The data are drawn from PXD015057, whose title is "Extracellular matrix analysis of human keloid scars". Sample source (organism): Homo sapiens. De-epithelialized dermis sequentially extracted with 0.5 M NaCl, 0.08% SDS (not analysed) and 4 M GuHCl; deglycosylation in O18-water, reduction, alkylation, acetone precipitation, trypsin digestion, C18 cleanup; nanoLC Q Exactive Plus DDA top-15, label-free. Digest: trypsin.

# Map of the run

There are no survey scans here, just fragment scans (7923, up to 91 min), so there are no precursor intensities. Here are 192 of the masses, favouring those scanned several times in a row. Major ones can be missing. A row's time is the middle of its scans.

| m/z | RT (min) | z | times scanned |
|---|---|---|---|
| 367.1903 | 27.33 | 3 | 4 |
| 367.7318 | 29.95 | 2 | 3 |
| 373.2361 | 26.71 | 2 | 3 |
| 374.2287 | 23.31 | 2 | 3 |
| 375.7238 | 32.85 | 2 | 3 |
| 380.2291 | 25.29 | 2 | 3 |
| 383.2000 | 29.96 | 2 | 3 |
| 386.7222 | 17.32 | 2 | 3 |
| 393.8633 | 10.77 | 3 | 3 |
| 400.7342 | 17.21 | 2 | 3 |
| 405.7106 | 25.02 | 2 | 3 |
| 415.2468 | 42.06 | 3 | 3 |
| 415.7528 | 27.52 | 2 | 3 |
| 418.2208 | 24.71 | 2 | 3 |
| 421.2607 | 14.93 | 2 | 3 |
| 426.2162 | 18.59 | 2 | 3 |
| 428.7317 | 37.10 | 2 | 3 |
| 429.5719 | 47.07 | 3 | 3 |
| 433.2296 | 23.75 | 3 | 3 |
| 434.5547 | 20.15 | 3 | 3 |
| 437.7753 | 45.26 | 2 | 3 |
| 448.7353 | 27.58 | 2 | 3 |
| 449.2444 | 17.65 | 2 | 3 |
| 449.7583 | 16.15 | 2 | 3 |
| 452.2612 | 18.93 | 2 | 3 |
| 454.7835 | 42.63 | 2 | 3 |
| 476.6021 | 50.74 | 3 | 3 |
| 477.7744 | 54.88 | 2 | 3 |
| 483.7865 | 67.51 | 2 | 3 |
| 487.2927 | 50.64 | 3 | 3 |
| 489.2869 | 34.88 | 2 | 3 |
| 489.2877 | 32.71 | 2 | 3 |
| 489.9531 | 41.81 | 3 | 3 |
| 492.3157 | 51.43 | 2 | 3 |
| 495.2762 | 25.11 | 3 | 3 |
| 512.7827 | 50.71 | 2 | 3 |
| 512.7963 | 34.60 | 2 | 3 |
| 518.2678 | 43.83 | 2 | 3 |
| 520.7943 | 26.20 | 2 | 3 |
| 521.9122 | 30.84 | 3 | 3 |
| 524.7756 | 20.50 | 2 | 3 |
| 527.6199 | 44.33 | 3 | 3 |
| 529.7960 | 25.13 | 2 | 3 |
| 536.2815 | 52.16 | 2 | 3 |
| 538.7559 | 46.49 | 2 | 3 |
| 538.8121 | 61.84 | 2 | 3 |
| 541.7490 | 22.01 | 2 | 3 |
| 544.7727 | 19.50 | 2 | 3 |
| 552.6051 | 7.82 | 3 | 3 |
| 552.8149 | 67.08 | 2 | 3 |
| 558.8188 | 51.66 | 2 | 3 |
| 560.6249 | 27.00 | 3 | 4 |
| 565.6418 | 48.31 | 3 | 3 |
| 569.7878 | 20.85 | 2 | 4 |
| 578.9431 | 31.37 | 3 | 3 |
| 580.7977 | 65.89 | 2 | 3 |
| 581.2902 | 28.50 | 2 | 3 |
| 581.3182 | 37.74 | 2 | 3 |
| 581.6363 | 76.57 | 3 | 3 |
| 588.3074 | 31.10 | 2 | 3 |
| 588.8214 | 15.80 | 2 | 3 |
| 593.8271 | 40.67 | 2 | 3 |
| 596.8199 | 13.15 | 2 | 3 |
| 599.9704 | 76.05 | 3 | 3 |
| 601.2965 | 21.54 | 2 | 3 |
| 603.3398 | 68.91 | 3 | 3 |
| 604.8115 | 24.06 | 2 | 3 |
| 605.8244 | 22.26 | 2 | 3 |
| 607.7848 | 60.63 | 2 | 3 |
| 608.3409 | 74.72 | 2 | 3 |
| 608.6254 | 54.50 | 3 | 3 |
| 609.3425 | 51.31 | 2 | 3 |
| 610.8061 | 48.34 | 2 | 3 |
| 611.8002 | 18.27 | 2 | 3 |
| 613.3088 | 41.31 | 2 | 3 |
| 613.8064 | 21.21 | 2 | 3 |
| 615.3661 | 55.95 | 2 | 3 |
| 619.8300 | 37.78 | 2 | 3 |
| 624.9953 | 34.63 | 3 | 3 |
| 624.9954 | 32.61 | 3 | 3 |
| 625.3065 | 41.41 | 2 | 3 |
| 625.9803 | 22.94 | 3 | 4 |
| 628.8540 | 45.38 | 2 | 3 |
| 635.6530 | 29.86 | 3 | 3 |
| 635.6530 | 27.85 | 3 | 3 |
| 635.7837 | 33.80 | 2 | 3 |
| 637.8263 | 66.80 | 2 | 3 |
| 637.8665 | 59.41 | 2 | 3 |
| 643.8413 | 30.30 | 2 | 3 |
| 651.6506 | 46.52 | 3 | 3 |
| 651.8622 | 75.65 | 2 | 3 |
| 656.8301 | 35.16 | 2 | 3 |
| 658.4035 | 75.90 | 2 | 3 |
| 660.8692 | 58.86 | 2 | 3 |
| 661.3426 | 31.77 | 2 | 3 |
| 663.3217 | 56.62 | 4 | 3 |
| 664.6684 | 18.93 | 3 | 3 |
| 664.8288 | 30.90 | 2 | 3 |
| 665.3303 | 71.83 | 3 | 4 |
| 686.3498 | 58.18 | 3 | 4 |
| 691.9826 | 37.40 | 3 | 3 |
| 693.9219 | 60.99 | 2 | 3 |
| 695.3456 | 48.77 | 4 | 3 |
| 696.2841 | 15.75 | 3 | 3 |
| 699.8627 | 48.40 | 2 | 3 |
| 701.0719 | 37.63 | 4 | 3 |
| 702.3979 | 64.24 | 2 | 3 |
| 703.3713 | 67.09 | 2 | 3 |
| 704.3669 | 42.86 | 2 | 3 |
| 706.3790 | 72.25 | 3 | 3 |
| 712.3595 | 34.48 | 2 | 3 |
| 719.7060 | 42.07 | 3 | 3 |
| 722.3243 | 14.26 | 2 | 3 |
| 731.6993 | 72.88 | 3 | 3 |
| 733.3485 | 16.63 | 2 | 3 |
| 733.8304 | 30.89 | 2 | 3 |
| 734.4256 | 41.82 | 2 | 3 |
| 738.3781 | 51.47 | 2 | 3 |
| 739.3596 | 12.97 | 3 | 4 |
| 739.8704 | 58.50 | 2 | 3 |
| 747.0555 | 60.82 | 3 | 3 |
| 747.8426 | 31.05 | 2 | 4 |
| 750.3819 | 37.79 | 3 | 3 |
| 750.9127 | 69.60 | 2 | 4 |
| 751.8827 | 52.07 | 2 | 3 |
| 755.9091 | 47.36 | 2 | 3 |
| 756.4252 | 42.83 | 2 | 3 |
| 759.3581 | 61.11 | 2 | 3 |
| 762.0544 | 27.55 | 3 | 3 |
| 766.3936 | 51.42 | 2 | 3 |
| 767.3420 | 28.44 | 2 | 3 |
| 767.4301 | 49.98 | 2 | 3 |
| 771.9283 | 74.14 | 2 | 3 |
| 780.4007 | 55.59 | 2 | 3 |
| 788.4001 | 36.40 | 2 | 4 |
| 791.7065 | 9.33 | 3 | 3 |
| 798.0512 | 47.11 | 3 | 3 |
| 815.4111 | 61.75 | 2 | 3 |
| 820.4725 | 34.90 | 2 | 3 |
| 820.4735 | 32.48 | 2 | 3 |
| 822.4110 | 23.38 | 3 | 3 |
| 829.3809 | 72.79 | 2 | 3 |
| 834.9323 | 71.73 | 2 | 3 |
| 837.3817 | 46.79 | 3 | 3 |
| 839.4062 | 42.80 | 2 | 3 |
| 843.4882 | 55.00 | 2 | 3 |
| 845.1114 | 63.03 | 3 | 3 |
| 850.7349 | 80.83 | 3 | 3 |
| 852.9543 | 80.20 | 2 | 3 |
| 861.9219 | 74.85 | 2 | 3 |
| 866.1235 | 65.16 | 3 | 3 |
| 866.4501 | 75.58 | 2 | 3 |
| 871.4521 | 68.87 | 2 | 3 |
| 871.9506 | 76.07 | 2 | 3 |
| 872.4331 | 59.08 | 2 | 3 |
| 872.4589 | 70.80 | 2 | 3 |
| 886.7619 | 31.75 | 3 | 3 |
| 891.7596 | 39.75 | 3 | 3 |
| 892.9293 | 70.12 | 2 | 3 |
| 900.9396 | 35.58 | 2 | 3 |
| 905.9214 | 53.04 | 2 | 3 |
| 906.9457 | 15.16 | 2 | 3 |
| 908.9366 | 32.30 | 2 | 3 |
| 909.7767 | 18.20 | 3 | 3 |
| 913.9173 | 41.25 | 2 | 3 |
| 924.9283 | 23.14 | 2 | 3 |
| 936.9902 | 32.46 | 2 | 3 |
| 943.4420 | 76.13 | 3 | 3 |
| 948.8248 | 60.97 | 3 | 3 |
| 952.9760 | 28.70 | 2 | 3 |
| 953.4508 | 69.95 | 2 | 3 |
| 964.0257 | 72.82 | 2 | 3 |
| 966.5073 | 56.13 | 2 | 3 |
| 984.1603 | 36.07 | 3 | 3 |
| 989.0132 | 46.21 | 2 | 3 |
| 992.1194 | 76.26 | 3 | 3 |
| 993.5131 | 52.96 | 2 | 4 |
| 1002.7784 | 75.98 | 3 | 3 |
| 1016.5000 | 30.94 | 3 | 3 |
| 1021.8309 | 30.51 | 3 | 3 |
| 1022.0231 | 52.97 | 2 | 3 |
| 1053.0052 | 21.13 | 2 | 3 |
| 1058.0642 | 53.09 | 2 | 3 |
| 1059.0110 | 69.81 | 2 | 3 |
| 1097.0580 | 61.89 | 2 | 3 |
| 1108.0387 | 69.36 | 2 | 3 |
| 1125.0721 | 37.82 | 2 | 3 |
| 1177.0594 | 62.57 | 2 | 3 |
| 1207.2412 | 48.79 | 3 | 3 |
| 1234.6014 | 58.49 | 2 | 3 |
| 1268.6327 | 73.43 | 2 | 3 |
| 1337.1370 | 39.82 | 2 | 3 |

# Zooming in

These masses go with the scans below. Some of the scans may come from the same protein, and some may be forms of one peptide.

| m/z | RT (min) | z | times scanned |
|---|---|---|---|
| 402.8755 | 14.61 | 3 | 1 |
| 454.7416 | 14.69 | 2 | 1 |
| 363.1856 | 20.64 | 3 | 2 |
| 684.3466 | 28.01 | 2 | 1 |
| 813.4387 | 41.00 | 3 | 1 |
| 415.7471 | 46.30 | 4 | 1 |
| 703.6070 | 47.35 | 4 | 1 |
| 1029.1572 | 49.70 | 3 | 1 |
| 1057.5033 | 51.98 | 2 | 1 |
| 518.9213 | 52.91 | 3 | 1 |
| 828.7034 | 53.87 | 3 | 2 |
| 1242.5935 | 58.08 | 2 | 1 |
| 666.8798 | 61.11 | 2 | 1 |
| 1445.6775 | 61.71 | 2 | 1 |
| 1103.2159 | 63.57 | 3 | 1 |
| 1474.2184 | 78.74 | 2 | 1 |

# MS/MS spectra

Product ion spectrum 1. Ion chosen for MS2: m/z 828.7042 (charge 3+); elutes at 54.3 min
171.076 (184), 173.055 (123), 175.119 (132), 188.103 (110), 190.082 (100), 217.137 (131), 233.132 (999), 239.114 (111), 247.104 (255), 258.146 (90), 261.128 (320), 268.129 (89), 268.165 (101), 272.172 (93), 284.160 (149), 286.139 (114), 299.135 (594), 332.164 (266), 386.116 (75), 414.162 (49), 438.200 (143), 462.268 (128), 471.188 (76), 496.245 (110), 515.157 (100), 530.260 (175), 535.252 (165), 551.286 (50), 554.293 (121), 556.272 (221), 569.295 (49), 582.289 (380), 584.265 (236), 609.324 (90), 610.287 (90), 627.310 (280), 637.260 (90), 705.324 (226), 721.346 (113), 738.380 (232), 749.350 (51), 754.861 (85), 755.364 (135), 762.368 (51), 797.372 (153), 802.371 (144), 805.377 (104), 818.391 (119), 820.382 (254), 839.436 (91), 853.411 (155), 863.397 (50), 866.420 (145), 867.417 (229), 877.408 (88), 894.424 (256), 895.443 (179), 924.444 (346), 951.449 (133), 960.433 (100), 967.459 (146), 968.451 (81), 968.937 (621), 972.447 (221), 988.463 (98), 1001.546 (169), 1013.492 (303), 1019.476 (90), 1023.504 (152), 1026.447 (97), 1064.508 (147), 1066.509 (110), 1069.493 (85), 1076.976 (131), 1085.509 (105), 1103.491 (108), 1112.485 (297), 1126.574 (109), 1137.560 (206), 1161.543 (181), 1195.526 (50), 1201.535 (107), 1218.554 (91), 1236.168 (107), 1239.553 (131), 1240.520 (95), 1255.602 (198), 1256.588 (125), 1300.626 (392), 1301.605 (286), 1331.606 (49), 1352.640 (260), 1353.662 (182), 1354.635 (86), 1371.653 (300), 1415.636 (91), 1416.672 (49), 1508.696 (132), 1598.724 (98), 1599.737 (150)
Rank 1: M(ox)IATDPDDTHAYNVADFESLSR (confidence 99%)
Assigned peaks: 175.119 y1, 233.132 a2, 261.128 b2, 268.165 b3-CH4SO, 286.139 internal-VAD, 332.164 b3, 462.268 y4, 637.260 internal-PDDTHA, 721.346 y6-NH3, 738.380 y6, 754.861 y13++, 755.364 y13++ isotope, 805.377 y14++, 853.411 y7, 924.444 y8, 960.433 y17-NH3++, 968.937 y17++, 1023.504 y9, 1026.447 y18++, 1076.976 y19++, 1103.491 y20-H2O++, 1112.485 y20++, 1137.560 y10, 1300.626 y11, 1354.635 y12-NH3, 1371.653 y12, 1508.696 y13

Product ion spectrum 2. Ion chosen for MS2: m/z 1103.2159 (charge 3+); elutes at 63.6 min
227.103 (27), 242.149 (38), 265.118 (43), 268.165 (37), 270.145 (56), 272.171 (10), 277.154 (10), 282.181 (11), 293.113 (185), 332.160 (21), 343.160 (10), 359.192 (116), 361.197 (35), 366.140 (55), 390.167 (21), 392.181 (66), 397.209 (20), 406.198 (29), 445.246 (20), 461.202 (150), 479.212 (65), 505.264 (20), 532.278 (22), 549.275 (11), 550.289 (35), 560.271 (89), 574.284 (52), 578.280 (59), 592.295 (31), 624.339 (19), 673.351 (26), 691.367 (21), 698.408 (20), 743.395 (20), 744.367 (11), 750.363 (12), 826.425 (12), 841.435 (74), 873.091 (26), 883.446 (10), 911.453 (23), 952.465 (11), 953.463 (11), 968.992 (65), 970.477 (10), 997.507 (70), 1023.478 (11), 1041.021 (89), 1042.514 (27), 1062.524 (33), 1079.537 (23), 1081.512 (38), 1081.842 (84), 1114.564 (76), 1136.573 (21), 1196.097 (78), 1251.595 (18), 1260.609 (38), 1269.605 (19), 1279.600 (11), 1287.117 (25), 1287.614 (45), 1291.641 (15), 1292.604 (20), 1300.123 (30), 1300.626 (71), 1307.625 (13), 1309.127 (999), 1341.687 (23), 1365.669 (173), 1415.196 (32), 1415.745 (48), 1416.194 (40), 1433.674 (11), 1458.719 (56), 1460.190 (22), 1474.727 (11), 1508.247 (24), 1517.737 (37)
Rank 1: YEVSVIPEYFSGPGTPLTGNAATEEVRGNPR (confidence 90%)
Assigned peaks: 227.103 internal-PE, 265.118 a2, 272.171 y2, 293.113 b2, 390.167 internal-PEY, 392.181 b3, 461.202 b4-H2O, 479.212 b4, 550.289 a5, 560.271 b5-H2O, 578.280 b5, 673.351 b6-H2O, 691.367 b6, 698.408 y6, 841.435 y16++, 883.446 y17-NH3++, 911.453 y18-H2O++, 968.992 y19++, 997.507 y20++, 1041.021 y21++, 1062.524 b9-H2O, 1114.564 y22++, 1196.097 y23++, 1251.595 y24-H2O++, 1260.609 y24++, 1300.123 y25-H2O++, 1300.626 y25-NH3++, 1309.127 y25++, 1365.669 y26++, 1415.196 y27++, 1458.719 y28++, 1508.247 y29++

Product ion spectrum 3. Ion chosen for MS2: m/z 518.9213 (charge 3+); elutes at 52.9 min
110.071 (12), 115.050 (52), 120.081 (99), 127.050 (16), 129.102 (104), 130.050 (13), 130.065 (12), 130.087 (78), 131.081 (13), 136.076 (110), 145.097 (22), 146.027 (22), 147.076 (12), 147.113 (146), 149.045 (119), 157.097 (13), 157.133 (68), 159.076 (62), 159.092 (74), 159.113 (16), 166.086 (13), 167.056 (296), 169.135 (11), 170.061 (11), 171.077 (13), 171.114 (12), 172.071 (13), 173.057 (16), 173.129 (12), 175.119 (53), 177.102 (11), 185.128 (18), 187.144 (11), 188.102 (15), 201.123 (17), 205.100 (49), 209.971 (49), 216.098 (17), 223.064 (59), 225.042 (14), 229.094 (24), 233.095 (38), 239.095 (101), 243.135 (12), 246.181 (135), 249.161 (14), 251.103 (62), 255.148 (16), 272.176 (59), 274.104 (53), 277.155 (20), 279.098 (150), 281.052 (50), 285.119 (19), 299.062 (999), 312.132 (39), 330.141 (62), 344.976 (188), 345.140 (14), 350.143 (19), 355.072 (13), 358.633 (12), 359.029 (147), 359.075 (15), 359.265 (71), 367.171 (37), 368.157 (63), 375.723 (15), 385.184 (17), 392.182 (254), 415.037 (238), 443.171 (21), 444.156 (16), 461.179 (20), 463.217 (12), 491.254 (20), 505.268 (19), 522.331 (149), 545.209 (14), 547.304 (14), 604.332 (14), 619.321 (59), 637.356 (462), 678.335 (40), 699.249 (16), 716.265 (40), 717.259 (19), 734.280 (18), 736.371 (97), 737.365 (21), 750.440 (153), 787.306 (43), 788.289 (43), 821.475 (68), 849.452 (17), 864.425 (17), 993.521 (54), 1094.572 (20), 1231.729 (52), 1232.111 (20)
Rank 1: GGNTMTGDAIDYLVK (confidence 99%)
Assigned peaks: 115.050 b2, 129.102 y1-H2O, 130.087 y1-NH3, 136.076 immonium Y, 147.113 y1, 229.094 b3, 246.181 y2, 274.104 internal-TGD, 312.132 b4-H2O, 330.141 b4, 345.140 internal-TGDA, 359.265 y3, 375.723 y6++, 392.182 internal-IDY, 443.171 b5-H2O, 444.156 b5-NH3, 461.179 b5, 463.217 internal-AIDY, 505.268 internal-IDYL, 522.331 y4, 545.209 b6-NH3, 637.356 y5, 716.265 b8-H2O, 717.259 b8-NH3, 734.280 b8, 750.440 y6, 787.306 b9-H2O, 788.289 b9-NH3, 821.475 y7, 993.521 y9, 1094.572 y10

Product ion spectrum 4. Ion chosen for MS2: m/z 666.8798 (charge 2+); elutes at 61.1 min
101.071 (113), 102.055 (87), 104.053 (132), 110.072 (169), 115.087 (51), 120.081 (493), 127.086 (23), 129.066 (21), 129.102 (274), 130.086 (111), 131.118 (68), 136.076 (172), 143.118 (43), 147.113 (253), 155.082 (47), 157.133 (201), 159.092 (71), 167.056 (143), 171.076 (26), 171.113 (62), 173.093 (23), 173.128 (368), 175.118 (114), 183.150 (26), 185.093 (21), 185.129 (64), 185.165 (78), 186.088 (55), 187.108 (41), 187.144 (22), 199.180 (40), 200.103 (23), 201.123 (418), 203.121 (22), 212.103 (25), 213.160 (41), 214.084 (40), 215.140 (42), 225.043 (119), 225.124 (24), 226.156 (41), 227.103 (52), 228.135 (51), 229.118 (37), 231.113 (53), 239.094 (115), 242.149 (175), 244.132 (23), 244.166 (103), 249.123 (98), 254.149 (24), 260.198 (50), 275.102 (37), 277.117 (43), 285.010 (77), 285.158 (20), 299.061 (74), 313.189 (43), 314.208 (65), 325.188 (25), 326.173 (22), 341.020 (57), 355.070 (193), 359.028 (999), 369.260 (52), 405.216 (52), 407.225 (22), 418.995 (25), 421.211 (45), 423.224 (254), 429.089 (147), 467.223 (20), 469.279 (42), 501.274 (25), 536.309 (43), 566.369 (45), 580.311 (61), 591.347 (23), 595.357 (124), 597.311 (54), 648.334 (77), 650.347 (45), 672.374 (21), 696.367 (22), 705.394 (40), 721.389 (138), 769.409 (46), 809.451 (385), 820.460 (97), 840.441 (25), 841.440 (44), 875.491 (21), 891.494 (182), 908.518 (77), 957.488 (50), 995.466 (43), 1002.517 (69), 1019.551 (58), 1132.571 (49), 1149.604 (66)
Rank 1: SLLQAVANLP(ox)YK (confidence 65%)
Assigned peaks: 101.071 immonium Q, 129.102 y1-H2O, 130.086 y1-NH3, 136.076 immonium Y, 147.113 y1, 173.128 a2, 201.123 b2, 242.149 internal-AVA, 285.158 internal-VAN, 313.189 internal-LQA, 314.208 b3, 405.216 y3-H2O, 423.224 y3, 536.309 y4, 650.347 y5, 721.389 y6, 820.460 y7, 891.494 y8, 1002.517 y9-NH3, 1019.551 y9

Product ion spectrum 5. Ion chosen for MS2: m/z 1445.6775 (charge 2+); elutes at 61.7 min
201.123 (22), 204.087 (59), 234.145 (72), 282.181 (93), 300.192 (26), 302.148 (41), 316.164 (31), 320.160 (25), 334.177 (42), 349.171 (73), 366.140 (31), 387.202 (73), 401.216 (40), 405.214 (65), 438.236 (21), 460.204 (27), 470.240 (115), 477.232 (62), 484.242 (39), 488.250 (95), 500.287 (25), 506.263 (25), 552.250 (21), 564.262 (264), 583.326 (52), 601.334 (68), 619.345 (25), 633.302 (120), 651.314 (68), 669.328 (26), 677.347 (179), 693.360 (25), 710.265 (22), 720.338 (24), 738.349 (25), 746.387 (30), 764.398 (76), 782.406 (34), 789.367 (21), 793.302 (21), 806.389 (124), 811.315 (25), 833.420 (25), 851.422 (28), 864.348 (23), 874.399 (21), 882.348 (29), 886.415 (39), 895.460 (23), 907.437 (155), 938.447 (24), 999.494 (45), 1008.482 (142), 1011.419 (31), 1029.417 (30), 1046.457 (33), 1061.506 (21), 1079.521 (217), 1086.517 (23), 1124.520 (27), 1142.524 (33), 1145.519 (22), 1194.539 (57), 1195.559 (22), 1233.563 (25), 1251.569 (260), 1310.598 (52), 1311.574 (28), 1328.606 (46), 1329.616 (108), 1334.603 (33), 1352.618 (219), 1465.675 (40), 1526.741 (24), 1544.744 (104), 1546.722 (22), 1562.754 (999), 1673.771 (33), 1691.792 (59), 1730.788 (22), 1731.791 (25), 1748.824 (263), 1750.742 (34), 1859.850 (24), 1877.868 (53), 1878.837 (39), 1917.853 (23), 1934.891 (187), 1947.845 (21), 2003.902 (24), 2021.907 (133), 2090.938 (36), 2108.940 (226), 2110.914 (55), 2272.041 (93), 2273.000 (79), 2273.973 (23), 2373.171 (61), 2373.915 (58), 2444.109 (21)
Rank 1: ISVFATYSSGEGEPLTGDATTELSQDSK (confidence 99%)
Assigned peaks: 201.123 b2, 234.145 y2, 282.181 b3-H2O, 300.192 b3, 302.148 internal-FAT-H2O, 316.164 internal-SVF-H2O, 320.160 internal-FAT, 334.177 internal-SVF, 349.171 y3, 405.214 internal-SVFA, 460.204 y4-NH3, 477.232 y4, 484.242 internal-PLTGD, 500.287 b5-H2O, 564.262 y5, 601.334 b6-H2O, 619.345 b6, 677.347 y6, 764.398 b7-H2O, 782.406 b7, 789.367 y7-NH3, 806.389 y7, 851.422 b8-H2O, 907.437 y8, 1008.482 y9, 1046.457 y21-NH3++, 1061.506 y10-H2O, 1079.521 y10, 1124.520 b11-H2O, 1142.524 b11, 1194.539 y11, 1233.563 y12-H2O, 1251.569 y12, 1310.598 b13-H2O, 1328.606 b13, 1334.603 y13-H2O, 1352.618 y13, 1544.744 y15-H2O, 1562.754 y15, 1673.771 y16-H2O, 1691.792 y16, 1730.788 y17-H2O, 1731.791 y17-NH3, 1748.824 y17, 1859.850 y18-H2O, 1877.868 y18, 1917.853 y19-NH3, 1934.891 y19, 2003.902 y20-H2O, 2021.907 y20, 2090.938 y21-H2O, 2108.940 y21, 2444.109 y24

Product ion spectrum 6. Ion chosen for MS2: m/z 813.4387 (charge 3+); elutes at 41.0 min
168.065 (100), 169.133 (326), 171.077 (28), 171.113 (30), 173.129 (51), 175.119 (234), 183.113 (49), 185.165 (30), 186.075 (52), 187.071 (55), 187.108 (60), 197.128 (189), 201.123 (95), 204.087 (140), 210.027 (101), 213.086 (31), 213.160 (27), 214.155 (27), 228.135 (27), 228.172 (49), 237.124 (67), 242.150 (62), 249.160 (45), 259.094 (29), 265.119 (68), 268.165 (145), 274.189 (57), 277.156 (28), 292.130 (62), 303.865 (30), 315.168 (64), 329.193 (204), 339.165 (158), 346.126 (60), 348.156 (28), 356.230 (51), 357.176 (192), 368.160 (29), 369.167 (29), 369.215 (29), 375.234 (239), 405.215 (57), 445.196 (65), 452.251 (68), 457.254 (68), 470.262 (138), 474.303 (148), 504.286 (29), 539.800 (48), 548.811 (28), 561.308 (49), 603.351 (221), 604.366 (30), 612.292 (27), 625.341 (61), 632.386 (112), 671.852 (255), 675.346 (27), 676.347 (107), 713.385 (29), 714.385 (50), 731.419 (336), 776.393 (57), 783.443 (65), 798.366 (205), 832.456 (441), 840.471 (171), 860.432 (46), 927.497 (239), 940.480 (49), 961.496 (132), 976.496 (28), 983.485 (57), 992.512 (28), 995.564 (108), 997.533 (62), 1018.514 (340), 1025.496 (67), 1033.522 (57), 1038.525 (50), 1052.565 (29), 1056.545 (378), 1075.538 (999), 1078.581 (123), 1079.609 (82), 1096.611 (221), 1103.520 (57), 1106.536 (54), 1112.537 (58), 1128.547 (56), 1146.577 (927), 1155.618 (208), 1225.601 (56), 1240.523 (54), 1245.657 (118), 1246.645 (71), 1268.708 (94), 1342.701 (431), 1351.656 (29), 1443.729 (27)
Rank 1: VKQYLVTYTPVAGGETQEVTVR (confidence 99%)
Assigned peaks: 169.133 internal-PV-CO, 171.113 internal-VA, 173.129 internal-VT-CO, 175.119 y1, 183.113 internal-VT-H2O, 185.165 internal-LV-CO, 187.071 internal-GE, 197.128 internal-PV, 201.123 internal-VT, 213.160 internal-LV, 228.135 internal-VAG, 228.172 b2, 237.124 internal-TY-CO, 249.160 internal-YL-CO, 265.119 internal-TY, 268.165 internal-PVA, 274.189 y2, 277.156 internal-YL, 292.130 internal-QY, 339.165 internal-QEV-H2O, 356.230 b3, 357.176 internal-QEV, 369.215 internal-TPVA, 375.234 y3, 405.215 internal-QYL, 474.303 y4, 504.286 internal-QYLV, 539.800 b9-H2O++, 548.811 b9++, 603.351 y5, 632.386 b5, 671.852 y13++, 713.385 y6-H2O, 714.385 y6-NH3, 731.419 y6, 832.456 y7, 961.496 y8, 995.564 b8, 1018.514 y9, 1033.522 y19-NH3++, 1075.538 y10, 1078.581 b9-H2O, 1096.611 b9, 1128.547 y11-H2O, 1146.577 y11, 1245.657 y12, 1342.701 y13, 1443.729 y14

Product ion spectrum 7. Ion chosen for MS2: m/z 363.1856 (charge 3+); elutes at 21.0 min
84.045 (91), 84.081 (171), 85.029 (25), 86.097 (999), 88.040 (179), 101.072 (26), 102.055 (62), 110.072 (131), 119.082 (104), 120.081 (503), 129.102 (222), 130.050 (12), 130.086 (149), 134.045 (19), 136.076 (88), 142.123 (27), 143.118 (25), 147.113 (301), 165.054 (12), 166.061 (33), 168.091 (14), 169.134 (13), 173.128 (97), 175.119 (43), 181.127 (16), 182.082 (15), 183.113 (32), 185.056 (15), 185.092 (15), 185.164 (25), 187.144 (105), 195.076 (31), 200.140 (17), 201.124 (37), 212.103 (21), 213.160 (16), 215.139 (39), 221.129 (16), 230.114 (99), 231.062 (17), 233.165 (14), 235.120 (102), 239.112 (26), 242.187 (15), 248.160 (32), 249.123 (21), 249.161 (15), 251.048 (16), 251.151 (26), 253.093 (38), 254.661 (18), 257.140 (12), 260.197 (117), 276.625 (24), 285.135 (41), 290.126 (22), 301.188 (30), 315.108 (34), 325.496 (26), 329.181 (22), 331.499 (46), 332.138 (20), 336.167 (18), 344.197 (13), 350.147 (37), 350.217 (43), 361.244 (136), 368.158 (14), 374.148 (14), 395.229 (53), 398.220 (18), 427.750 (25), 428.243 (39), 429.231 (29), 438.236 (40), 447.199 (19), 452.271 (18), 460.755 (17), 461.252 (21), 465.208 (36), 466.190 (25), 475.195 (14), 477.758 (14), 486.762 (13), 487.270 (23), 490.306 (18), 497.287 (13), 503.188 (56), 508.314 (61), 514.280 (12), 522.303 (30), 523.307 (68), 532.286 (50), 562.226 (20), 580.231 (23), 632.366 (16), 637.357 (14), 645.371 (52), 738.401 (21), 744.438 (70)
Rank 1: DPHTEFTLK (confidence 99%)
Assigned peaks: 84.045 immonium E-H2O, 84.081 immonium K-NH3, 86.097 immonium L/I, 88.040 a1, 102.055 immonium E, 110.072 immonium H, 120.081 immonium F, 129.102 y1-H2O, 130.086 y1-NH3, 147.113 y1, 181.127 y3++, 185.092 a2, 187.144 internal-TL-CO, 195.076 b2-H2O, 215.139 internal-TL, 221.129 internal-FT-CO, 235.120 internal-PH, 239.112 internal-HT, 242.187 y2-H2O, 249.123 internal-FT, 254.661 y4++, 260.197 y2, 332.138 b3-H2O, 336.167 internal-PHT, 350.147 b3, 361.244 y3, 368.158 internal-HTE, 429.231 y7-H2O++, 438.236 y7++, 465.208 internal-PHTE, 477.758 y8-H2O++, 486.762 y8++, 490.306 y4-H2O, 508.314 y4, 562.226 b5-H2O, 580.231 b5, 637.357 y5, 738.401 y6

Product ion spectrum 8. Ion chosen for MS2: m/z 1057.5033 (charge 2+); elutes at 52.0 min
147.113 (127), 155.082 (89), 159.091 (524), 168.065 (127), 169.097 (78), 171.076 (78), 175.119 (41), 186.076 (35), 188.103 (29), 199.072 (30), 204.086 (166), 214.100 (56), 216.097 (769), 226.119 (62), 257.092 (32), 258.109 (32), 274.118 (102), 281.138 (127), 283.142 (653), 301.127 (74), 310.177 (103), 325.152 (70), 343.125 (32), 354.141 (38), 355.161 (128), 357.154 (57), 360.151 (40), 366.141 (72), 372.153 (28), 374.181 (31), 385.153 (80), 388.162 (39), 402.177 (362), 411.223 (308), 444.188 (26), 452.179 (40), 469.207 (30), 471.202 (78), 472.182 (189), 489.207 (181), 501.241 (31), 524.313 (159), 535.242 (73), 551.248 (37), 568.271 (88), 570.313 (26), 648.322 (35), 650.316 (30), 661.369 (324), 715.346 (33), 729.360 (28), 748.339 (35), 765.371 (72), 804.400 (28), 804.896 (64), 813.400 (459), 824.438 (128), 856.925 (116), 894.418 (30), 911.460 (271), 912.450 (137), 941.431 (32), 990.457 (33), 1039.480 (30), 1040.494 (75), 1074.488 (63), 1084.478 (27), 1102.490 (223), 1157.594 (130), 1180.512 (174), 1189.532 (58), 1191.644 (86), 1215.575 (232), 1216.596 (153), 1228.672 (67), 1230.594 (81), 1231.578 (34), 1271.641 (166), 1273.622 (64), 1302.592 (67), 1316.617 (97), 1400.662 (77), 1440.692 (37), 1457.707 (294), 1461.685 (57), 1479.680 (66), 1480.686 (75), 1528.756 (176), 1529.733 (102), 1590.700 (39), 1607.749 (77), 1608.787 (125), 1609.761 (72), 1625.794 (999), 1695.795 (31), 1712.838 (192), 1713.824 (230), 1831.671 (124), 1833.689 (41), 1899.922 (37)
Rank 1: TNWSPAGENVFSYHITYK (confidence 99%)
Assigned peaks: 147.113 y1, 159.091 immonium W, 169.097 internal-PA, 188.103 a2, 199.072 b2-NH3, 216.097 b2, 226.119 internal-PAG, 258.109 internal-AGE, 274.118 internal-WS, 301.127 internal-NW, 310.177 y2, 355.161 internal-PAGE, 372.153 internal-AGEN, 374.181 a3, 385.153 b3-NH3, 388.162 internal-NWS, 402.177 b3, 411.223 y3, 469.207 internal-PAGEN, 471.202 b4-H2O, 472.182 b4-NH3, 489.207 b4, 524.313 y4, 568.271 internal-PAGENV, 661.369 y5, 729.360 y12++, 804.400 y14-H2O++, 804.896 y14-NH3++, 813.400 y14++, 824.438 y6, 856.925 y15++, 894.418 y7-NH3, 911.460 y7, 941.431 y16-NH3++, 1157.594 y9, 1271.641 y10, 1400.662 y11, 1440.692 y12-NH3, 1457.707 y12, 1528.756 y13, 1590.700 b14, 1608.787 y14-NH3, 1625.794 y14, 1695.795 y15-NH3, 1712.838 y15

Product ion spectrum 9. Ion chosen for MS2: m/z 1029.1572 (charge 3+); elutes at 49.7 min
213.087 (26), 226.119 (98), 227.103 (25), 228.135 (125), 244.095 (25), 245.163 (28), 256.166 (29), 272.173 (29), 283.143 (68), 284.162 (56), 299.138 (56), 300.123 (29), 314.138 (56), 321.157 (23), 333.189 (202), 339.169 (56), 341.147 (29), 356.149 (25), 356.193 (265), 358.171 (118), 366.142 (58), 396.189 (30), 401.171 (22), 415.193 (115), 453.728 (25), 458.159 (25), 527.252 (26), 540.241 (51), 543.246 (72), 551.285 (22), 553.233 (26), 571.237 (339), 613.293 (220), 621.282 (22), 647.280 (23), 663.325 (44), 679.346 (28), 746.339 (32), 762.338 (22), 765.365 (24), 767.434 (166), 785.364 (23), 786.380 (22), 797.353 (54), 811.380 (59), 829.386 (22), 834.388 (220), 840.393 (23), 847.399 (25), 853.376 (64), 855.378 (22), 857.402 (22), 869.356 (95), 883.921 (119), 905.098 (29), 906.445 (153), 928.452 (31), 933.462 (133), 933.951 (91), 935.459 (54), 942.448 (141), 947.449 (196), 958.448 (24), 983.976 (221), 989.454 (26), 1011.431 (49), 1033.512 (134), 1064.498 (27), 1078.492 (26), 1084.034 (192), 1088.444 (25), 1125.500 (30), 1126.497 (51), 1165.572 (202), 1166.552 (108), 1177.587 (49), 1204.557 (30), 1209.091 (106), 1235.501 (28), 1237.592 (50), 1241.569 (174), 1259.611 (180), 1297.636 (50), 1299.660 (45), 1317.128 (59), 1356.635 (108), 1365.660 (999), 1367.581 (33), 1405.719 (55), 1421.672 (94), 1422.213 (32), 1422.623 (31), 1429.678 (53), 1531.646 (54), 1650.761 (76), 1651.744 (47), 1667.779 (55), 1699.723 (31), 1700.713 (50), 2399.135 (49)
Rank 1: NLQPDTSYTVTVVPVYTEGDGGRTSDTGR (confidence 99%)
Assigned peaks: 213.087 internal-PD, 226.119 internal-QP, 228.135 b2, 314.138 internal-PDT, 333.189 y3, 339.169 b3-NH3, 341.147 internal-QPD, 356.193 b3, 401.171 internal-PDTS, 453.728 y9++, 834.388 y16++, 883.921 y17++, 906.445 y9, 933.462 y18++, 983.976 y19++, 1033.512 y20++, 1078.492 y11, 1084.034 y21++, 1165.572 y22++, 1209.091 y23++, 1259.611 y24++, 1317.128 y25++, 1356.635 y26-H2O++, 1365.660 y26++, 1429.678 y27++, 1650.761 y16-NH3, 1667.779 y16, 2399.135 y23-H2O

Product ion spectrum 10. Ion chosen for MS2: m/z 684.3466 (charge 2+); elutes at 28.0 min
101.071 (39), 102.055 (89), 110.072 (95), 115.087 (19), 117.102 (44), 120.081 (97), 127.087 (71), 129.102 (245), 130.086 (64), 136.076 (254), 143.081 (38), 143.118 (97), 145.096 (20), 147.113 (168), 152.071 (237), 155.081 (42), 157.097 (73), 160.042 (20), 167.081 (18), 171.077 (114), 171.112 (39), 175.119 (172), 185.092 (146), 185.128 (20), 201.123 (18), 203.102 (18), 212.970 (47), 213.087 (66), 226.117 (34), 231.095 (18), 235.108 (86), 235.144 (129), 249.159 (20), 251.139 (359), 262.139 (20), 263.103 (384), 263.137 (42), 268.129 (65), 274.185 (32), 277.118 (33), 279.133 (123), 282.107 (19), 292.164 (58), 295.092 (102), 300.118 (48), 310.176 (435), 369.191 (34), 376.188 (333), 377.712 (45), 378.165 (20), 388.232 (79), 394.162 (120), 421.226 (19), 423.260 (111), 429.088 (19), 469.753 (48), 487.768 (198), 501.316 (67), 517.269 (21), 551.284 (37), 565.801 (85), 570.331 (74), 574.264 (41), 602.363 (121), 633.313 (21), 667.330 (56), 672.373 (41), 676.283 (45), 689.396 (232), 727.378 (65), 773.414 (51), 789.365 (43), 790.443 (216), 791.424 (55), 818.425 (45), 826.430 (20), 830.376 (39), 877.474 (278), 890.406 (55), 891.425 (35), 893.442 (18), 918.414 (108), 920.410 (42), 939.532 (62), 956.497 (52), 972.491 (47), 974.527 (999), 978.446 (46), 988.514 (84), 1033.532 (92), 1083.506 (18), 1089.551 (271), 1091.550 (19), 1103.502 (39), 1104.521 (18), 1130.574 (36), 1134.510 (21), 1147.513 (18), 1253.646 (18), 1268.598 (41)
Rank 1: unassigned

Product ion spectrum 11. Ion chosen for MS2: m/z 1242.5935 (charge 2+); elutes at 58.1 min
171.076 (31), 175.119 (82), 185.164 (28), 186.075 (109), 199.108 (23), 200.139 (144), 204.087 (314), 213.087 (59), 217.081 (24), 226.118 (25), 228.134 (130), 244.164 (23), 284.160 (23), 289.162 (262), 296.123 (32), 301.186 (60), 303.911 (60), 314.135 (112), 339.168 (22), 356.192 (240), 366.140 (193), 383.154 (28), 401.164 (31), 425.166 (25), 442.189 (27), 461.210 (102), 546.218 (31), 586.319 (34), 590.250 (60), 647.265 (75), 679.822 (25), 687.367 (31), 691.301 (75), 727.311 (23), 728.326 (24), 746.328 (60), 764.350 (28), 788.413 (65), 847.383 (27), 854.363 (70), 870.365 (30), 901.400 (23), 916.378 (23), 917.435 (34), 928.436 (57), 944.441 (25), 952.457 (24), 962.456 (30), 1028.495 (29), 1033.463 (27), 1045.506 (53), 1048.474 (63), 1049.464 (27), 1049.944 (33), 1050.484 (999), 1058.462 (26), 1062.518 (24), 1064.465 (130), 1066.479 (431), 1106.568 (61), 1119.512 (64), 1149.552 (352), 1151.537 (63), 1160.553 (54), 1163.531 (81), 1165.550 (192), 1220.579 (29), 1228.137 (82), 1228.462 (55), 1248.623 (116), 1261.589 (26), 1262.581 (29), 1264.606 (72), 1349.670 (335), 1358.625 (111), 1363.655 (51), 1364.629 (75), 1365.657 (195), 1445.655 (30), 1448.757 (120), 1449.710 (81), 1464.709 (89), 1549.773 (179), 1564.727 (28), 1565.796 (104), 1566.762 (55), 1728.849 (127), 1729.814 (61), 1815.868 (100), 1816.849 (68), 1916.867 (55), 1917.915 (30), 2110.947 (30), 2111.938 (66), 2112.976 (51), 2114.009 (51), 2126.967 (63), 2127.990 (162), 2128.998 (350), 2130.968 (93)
Relative to scan 9, the neutral mass is about 601.28 Da lighter. Shared peaks include that scan's b2 and b3. Moved by the same mass: that scan's y16 to 1066.479 (y10 here).
Rank 1: NLQPDTSYTVTVVP(ox)VYTEGDGGR (confidence 70%)
Assigned peaks: 175.119 y1, 200.139 a2, 228.134 b2, 289.162 y3, 296.123 internal-PDT-H2O, 314.135 internal-PDT, 339.168 b3-NH3, 356.192 b3, 401.164 internal-PDTS, 442.189 internal-QPDT, 461.210 y5, 590.250 y6, 691.301 y7, 854.363 y8, 901.400 b8-H2O, 1048.474 y10-H2O, 1049.464 y10-NH3, 1066.479 y10, 1165.550 y11, 1220.579 b11, 1264.606 y12, 1365.657 y13, 1464.709 y14, 1565.796 y15, 1728.849 y16, 1815.868 y17, 2128.998 y20

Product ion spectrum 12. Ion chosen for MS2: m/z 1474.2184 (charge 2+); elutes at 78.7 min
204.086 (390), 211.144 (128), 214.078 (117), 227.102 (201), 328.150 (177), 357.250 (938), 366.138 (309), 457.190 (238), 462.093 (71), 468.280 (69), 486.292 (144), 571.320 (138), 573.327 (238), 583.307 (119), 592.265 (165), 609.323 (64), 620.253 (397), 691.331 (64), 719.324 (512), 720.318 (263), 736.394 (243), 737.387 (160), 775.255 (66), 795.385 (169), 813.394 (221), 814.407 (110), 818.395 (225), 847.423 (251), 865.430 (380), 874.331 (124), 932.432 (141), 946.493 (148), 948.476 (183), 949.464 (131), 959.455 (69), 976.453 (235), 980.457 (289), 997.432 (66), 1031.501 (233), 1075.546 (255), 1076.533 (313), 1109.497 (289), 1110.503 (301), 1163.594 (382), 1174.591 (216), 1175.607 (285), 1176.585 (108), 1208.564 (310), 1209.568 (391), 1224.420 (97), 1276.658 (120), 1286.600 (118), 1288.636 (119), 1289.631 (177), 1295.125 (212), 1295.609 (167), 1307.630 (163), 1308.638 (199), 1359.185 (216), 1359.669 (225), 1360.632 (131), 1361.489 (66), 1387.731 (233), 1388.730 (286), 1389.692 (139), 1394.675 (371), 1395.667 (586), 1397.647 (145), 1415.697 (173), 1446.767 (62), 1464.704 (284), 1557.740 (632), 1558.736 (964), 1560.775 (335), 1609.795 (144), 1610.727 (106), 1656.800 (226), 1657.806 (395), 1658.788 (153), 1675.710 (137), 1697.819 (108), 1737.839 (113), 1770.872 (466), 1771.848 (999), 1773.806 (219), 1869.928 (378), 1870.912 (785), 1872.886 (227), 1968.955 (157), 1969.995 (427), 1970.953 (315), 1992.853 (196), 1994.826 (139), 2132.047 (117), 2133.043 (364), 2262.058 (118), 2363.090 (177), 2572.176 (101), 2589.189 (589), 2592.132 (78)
Rank 1: DLKPETEYVVN(deam)VYSVVEDEYSEPLK with an M+2 precursor (confidence 90%)
Assigned peaks: 211.144 internal-PL, 227.102 internal-PE, 328.150 internal-PET, 357.250 y3, 457.190 internal-PETE, 468.280 y4-H2O, 486.292 y4, 573.327 y5, 583.307 b5, 620.253 internal-PETEY, 719.324 internal-PETEYV, 736.394 y6, 795.385 b7-H2O, 813.394 b7, 847.423 y7-H2O, 865.430 y7, 976.453 b8, 980.457 y8, 1075.546 b9, 1109.497 y9, 1110.503 y9 isotope, 1174.591 b10, 1208.564 y10, 1209.568 y10 isotope, 1286.600 b22-NH3++, 1289.631 b11, 1295.125 y22++, 1307.630 y11, 1308.638 y11 isotope, 1394.675 y12, 1395.667 y12 isotope, 1415.697 y24++, 1464.704 p-NH3++, 1557.740 y13, 1558.736 y13 isotope, 1656.800 y14, 1657.806 y14 isotope, 1737.839 b15, 1771.848 y15, 1870.912 y16, 1969.995 y17, 2133.043 y18, 2262.058 y19, 2363.090 y20, 2572.176 b22-NH3, 2589.189 b22

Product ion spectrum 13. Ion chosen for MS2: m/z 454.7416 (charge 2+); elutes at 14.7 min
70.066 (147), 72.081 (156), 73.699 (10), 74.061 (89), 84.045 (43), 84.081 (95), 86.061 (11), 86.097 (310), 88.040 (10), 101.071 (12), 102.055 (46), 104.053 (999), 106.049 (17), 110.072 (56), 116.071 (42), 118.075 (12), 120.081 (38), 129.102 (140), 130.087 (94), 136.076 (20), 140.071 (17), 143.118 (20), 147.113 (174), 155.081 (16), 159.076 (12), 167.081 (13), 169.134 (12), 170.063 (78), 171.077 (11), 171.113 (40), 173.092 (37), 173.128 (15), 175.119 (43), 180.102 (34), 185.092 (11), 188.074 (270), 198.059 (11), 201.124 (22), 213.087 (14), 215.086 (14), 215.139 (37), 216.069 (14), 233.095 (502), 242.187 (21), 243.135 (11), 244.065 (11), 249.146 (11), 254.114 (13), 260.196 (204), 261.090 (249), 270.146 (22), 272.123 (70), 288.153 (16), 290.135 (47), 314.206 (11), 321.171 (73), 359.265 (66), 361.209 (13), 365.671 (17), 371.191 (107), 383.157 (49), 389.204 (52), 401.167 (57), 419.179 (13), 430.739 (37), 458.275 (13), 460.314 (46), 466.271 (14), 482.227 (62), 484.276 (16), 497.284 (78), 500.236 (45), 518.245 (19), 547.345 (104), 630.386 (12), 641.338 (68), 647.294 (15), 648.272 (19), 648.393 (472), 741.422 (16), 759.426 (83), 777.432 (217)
Rank 1: METSTVLK (confidence 99%)
Assigned peaks: 72.081 immonium V, 74.061 immonium T, 84.045 immonium E-H2O, 84.081 immonium K-NH3, 86.097 immonium L/I, 102.055 immonium E, 104.053 immonium M, 129.102 y1-H2O, 130.087 y1-NH3, 147.113 y1, 173.128 internal-TV-CO, 201.124 internal-TV, 233.095 a2, 242.187 y2-H2O, 260.196 y2, 261.090 b2, 270.146 internal-STV-H2O, 272.123 internal-TST-H2O, 288.153 internal-STV, 290.135 internal-TST, 314.206 internal-TVL, 359.265 y3, 389.204 internal-TSTV, 419.179 internal-ETST, 460.314 y4, 547.345 y5, 630.386 y6-H2O, 648.393 y6, 759.426 y7-H2O, 777.432 y7

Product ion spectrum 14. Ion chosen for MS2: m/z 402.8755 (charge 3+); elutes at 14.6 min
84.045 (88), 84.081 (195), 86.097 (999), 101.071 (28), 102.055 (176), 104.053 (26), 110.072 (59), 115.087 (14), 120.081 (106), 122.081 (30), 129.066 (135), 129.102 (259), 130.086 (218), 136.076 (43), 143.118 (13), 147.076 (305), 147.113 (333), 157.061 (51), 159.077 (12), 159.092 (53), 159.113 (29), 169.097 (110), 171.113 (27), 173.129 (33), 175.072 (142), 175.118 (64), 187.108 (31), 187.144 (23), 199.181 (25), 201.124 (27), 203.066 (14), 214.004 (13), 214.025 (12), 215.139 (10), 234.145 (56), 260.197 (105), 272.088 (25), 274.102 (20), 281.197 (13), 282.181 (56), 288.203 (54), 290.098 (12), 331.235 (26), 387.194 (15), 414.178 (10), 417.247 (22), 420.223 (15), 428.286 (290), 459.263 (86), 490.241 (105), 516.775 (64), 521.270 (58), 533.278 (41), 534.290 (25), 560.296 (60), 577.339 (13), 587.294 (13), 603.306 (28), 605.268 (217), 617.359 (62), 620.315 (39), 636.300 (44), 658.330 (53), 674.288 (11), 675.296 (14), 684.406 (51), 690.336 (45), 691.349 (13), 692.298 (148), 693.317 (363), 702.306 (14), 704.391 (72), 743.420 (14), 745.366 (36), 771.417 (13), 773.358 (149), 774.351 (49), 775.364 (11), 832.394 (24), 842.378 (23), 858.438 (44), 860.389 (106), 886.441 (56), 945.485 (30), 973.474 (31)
Rank 1: SSDAFRDPAIK (confidence 99%)
Assigned peaks: 84.081 immonium K-NH3, 86.097 immonium L/I, 120.081 immonium F, 129.102 y1-H2O, 130.086 y1-NH3, 147.076 a2, 147.113 y1, 157.061 b2-H2O, 169.097 internal-PA, 175.072 b2, 203.066 internal-SD, 260.197 y2, 272.088 b3-H2O, 274.102 internal-SDA, 282.181 internal-PAI, 290.098 b3, 331.235 y3, 428.286 y4, 459.263 y8++, 490.241 internal-DAFR, 516.775 y9++, 560.296 y10++
Probably co-isolated: IGDTWSK/2 at m/z 403.71, with 171.113 b2, 234.145 y2, 420.223 y3, 521.270 y4, 636.300 y5, 693.317 y6

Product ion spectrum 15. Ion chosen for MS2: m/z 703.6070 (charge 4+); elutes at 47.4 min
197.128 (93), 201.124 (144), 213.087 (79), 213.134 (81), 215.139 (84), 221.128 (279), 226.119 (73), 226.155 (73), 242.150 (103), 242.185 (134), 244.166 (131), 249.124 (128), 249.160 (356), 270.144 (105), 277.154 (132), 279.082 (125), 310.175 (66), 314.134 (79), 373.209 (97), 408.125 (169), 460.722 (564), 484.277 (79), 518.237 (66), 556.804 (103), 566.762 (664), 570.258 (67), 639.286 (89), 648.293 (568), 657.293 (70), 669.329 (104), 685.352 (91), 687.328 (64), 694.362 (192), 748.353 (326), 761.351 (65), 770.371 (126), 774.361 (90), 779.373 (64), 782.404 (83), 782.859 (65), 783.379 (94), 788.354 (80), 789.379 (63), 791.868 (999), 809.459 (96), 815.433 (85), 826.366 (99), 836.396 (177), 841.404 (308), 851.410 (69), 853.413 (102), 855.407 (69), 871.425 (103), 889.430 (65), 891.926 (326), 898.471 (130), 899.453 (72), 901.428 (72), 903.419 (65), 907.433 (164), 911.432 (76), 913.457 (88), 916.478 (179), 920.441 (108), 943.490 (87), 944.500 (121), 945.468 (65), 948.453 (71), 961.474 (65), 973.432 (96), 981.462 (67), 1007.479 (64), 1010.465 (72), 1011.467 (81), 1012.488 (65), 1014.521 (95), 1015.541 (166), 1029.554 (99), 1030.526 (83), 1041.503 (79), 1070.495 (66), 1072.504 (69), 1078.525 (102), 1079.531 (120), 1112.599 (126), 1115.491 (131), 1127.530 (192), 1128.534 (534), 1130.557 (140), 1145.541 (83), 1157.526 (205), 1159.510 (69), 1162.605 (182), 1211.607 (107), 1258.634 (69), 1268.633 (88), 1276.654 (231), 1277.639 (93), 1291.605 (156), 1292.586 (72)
Rank 1: LKPDTPYTITVSSLYPDGEGGRMTGR (confidence 90%)
Assigned peaks: 242.185 b2, 314.134 internal-PDT, 460.722 y9++, 518.237 y10++, 556.804 b10-H2O++, 566.762 y11++, 639.286 y12-H2O++, 648.293 y12++, 748.353 y14++, 782.859 y15-H2O++, 791.868 y15++, 815.433 b7, 841.404 y16++, 891.926 y17++, 898.471 b8-H2O, 899.453 b8-NH3, 903.419 y9-NH3, 916.478 b8, 920.441 y9, 1029.554 b9, 1030.526 b19-H2O++, 1112.599 b10-H2O, 1115.491 y11-NH3

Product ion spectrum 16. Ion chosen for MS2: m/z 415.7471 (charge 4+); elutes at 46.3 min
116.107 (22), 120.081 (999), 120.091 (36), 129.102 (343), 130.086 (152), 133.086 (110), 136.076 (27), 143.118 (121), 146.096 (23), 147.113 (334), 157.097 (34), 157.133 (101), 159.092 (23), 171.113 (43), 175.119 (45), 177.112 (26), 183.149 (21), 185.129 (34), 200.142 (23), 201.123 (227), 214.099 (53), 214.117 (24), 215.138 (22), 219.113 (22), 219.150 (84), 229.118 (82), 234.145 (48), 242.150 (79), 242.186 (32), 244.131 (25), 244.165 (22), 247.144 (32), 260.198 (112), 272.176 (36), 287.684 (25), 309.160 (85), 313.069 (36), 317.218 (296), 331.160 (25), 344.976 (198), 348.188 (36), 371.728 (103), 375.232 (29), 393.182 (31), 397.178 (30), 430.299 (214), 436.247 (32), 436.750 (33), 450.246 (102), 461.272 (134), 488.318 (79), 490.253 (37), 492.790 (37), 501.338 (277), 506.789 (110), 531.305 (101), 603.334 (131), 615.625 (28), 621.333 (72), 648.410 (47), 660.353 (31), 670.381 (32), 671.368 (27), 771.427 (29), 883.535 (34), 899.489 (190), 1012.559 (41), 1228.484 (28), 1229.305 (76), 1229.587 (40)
Rank 1: KLKDEGVELFAIGIK (confidence 99%)
Assigned peaks: 120.081 immonium F, 129.102 y1-H2O, 130.086 y1-NH3, 143.118 internal-IG-CO, 147.113 y1, 157.097 internal-GV, 157.133 internal-AI-CO, 171.113 internal-IG, 185.129 internal-AI, 201.123 internal-VE-CO, 219.113 internal-FA, 229.118 internal-VE, 242.150 internal-AIG, 242.186 b2, 244.131 internal-KD, 260.198 y2, 317.218 y3, 430.299 y4, 450.246 b8++, 501.338 y5, 506.789 b9++, 648.410 y6, 671.368 b6, 899.489 b8, 1012.559 b9

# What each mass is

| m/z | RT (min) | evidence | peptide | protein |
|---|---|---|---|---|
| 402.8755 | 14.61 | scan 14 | SSDAFRDPAIK | COL12A1 |
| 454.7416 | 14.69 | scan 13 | METSTVLK | COL12A1 |
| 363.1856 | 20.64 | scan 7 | DPHTEFTLK | COL12A1 |
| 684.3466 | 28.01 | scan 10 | not assigned | - |
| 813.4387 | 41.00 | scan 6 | VKQYLVTYTPVAGGETQEVTVR | COL12A1 |
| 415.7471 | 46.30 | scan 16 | KLKDEGVELFAIGIK | COL12A1 |
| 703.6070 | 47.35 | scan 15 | LKPDTPYTITVSSLYPDGEGGRMTGR | COL12A1 |
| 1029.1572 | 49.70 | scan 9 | NLQPDTSYTVTVVPVYTEGDGGRTSDTGR | COL12A1 |
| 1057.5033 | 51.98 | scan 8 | TNWSPAGENVFSYHITYK | COL12A1 |
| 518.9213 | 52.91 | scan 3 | GGNTMTGDAIDYLVK | COL12A1 |
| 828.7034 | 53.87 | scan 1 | M(ox)IATDPDDTHAYNVADFESLSR | COL12A1 |
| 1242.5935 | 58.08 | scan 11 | NLQPDTSYTVTVVP(ox)VYTEGDGGR (uncertain) | COL12A1, if the peptide is right |
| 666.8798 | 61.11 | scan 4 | SLLQAVANLP(ox)YK (uncertain) | COL12A1, if the peptide is right |
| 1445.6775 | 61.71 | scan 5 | ISVFATYSSGEGEPLTGDATTELSQDSK | COL12A1 |
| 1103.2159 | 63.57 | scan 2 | YEVSVIPEYFSGPGTPLTGNAATEEVRGNPR | COL12A1 |
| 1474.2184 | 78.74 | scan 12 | DLKPETEYVVN(deam)VYSVVEDEYSEPLK with an M+2 precursor | COL12A1 |

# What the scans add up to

- Scans 1, 2, 3, 5, 6, 7, 8, 9, 12, 13, 14, 15 and 16: 13 peptides of Collagen alpha-1(XII) chain (COL12A1, Q99715). These scans cover residues 214-228, 487-495, 553-563, 650-667, 788-818, 841-862, 973-1000, 1322-1336, 1345-1366, 1435-1467, 1813-1838 and 1902-1930 of its 3063 residues. Scans 4 and 11 may belong here too.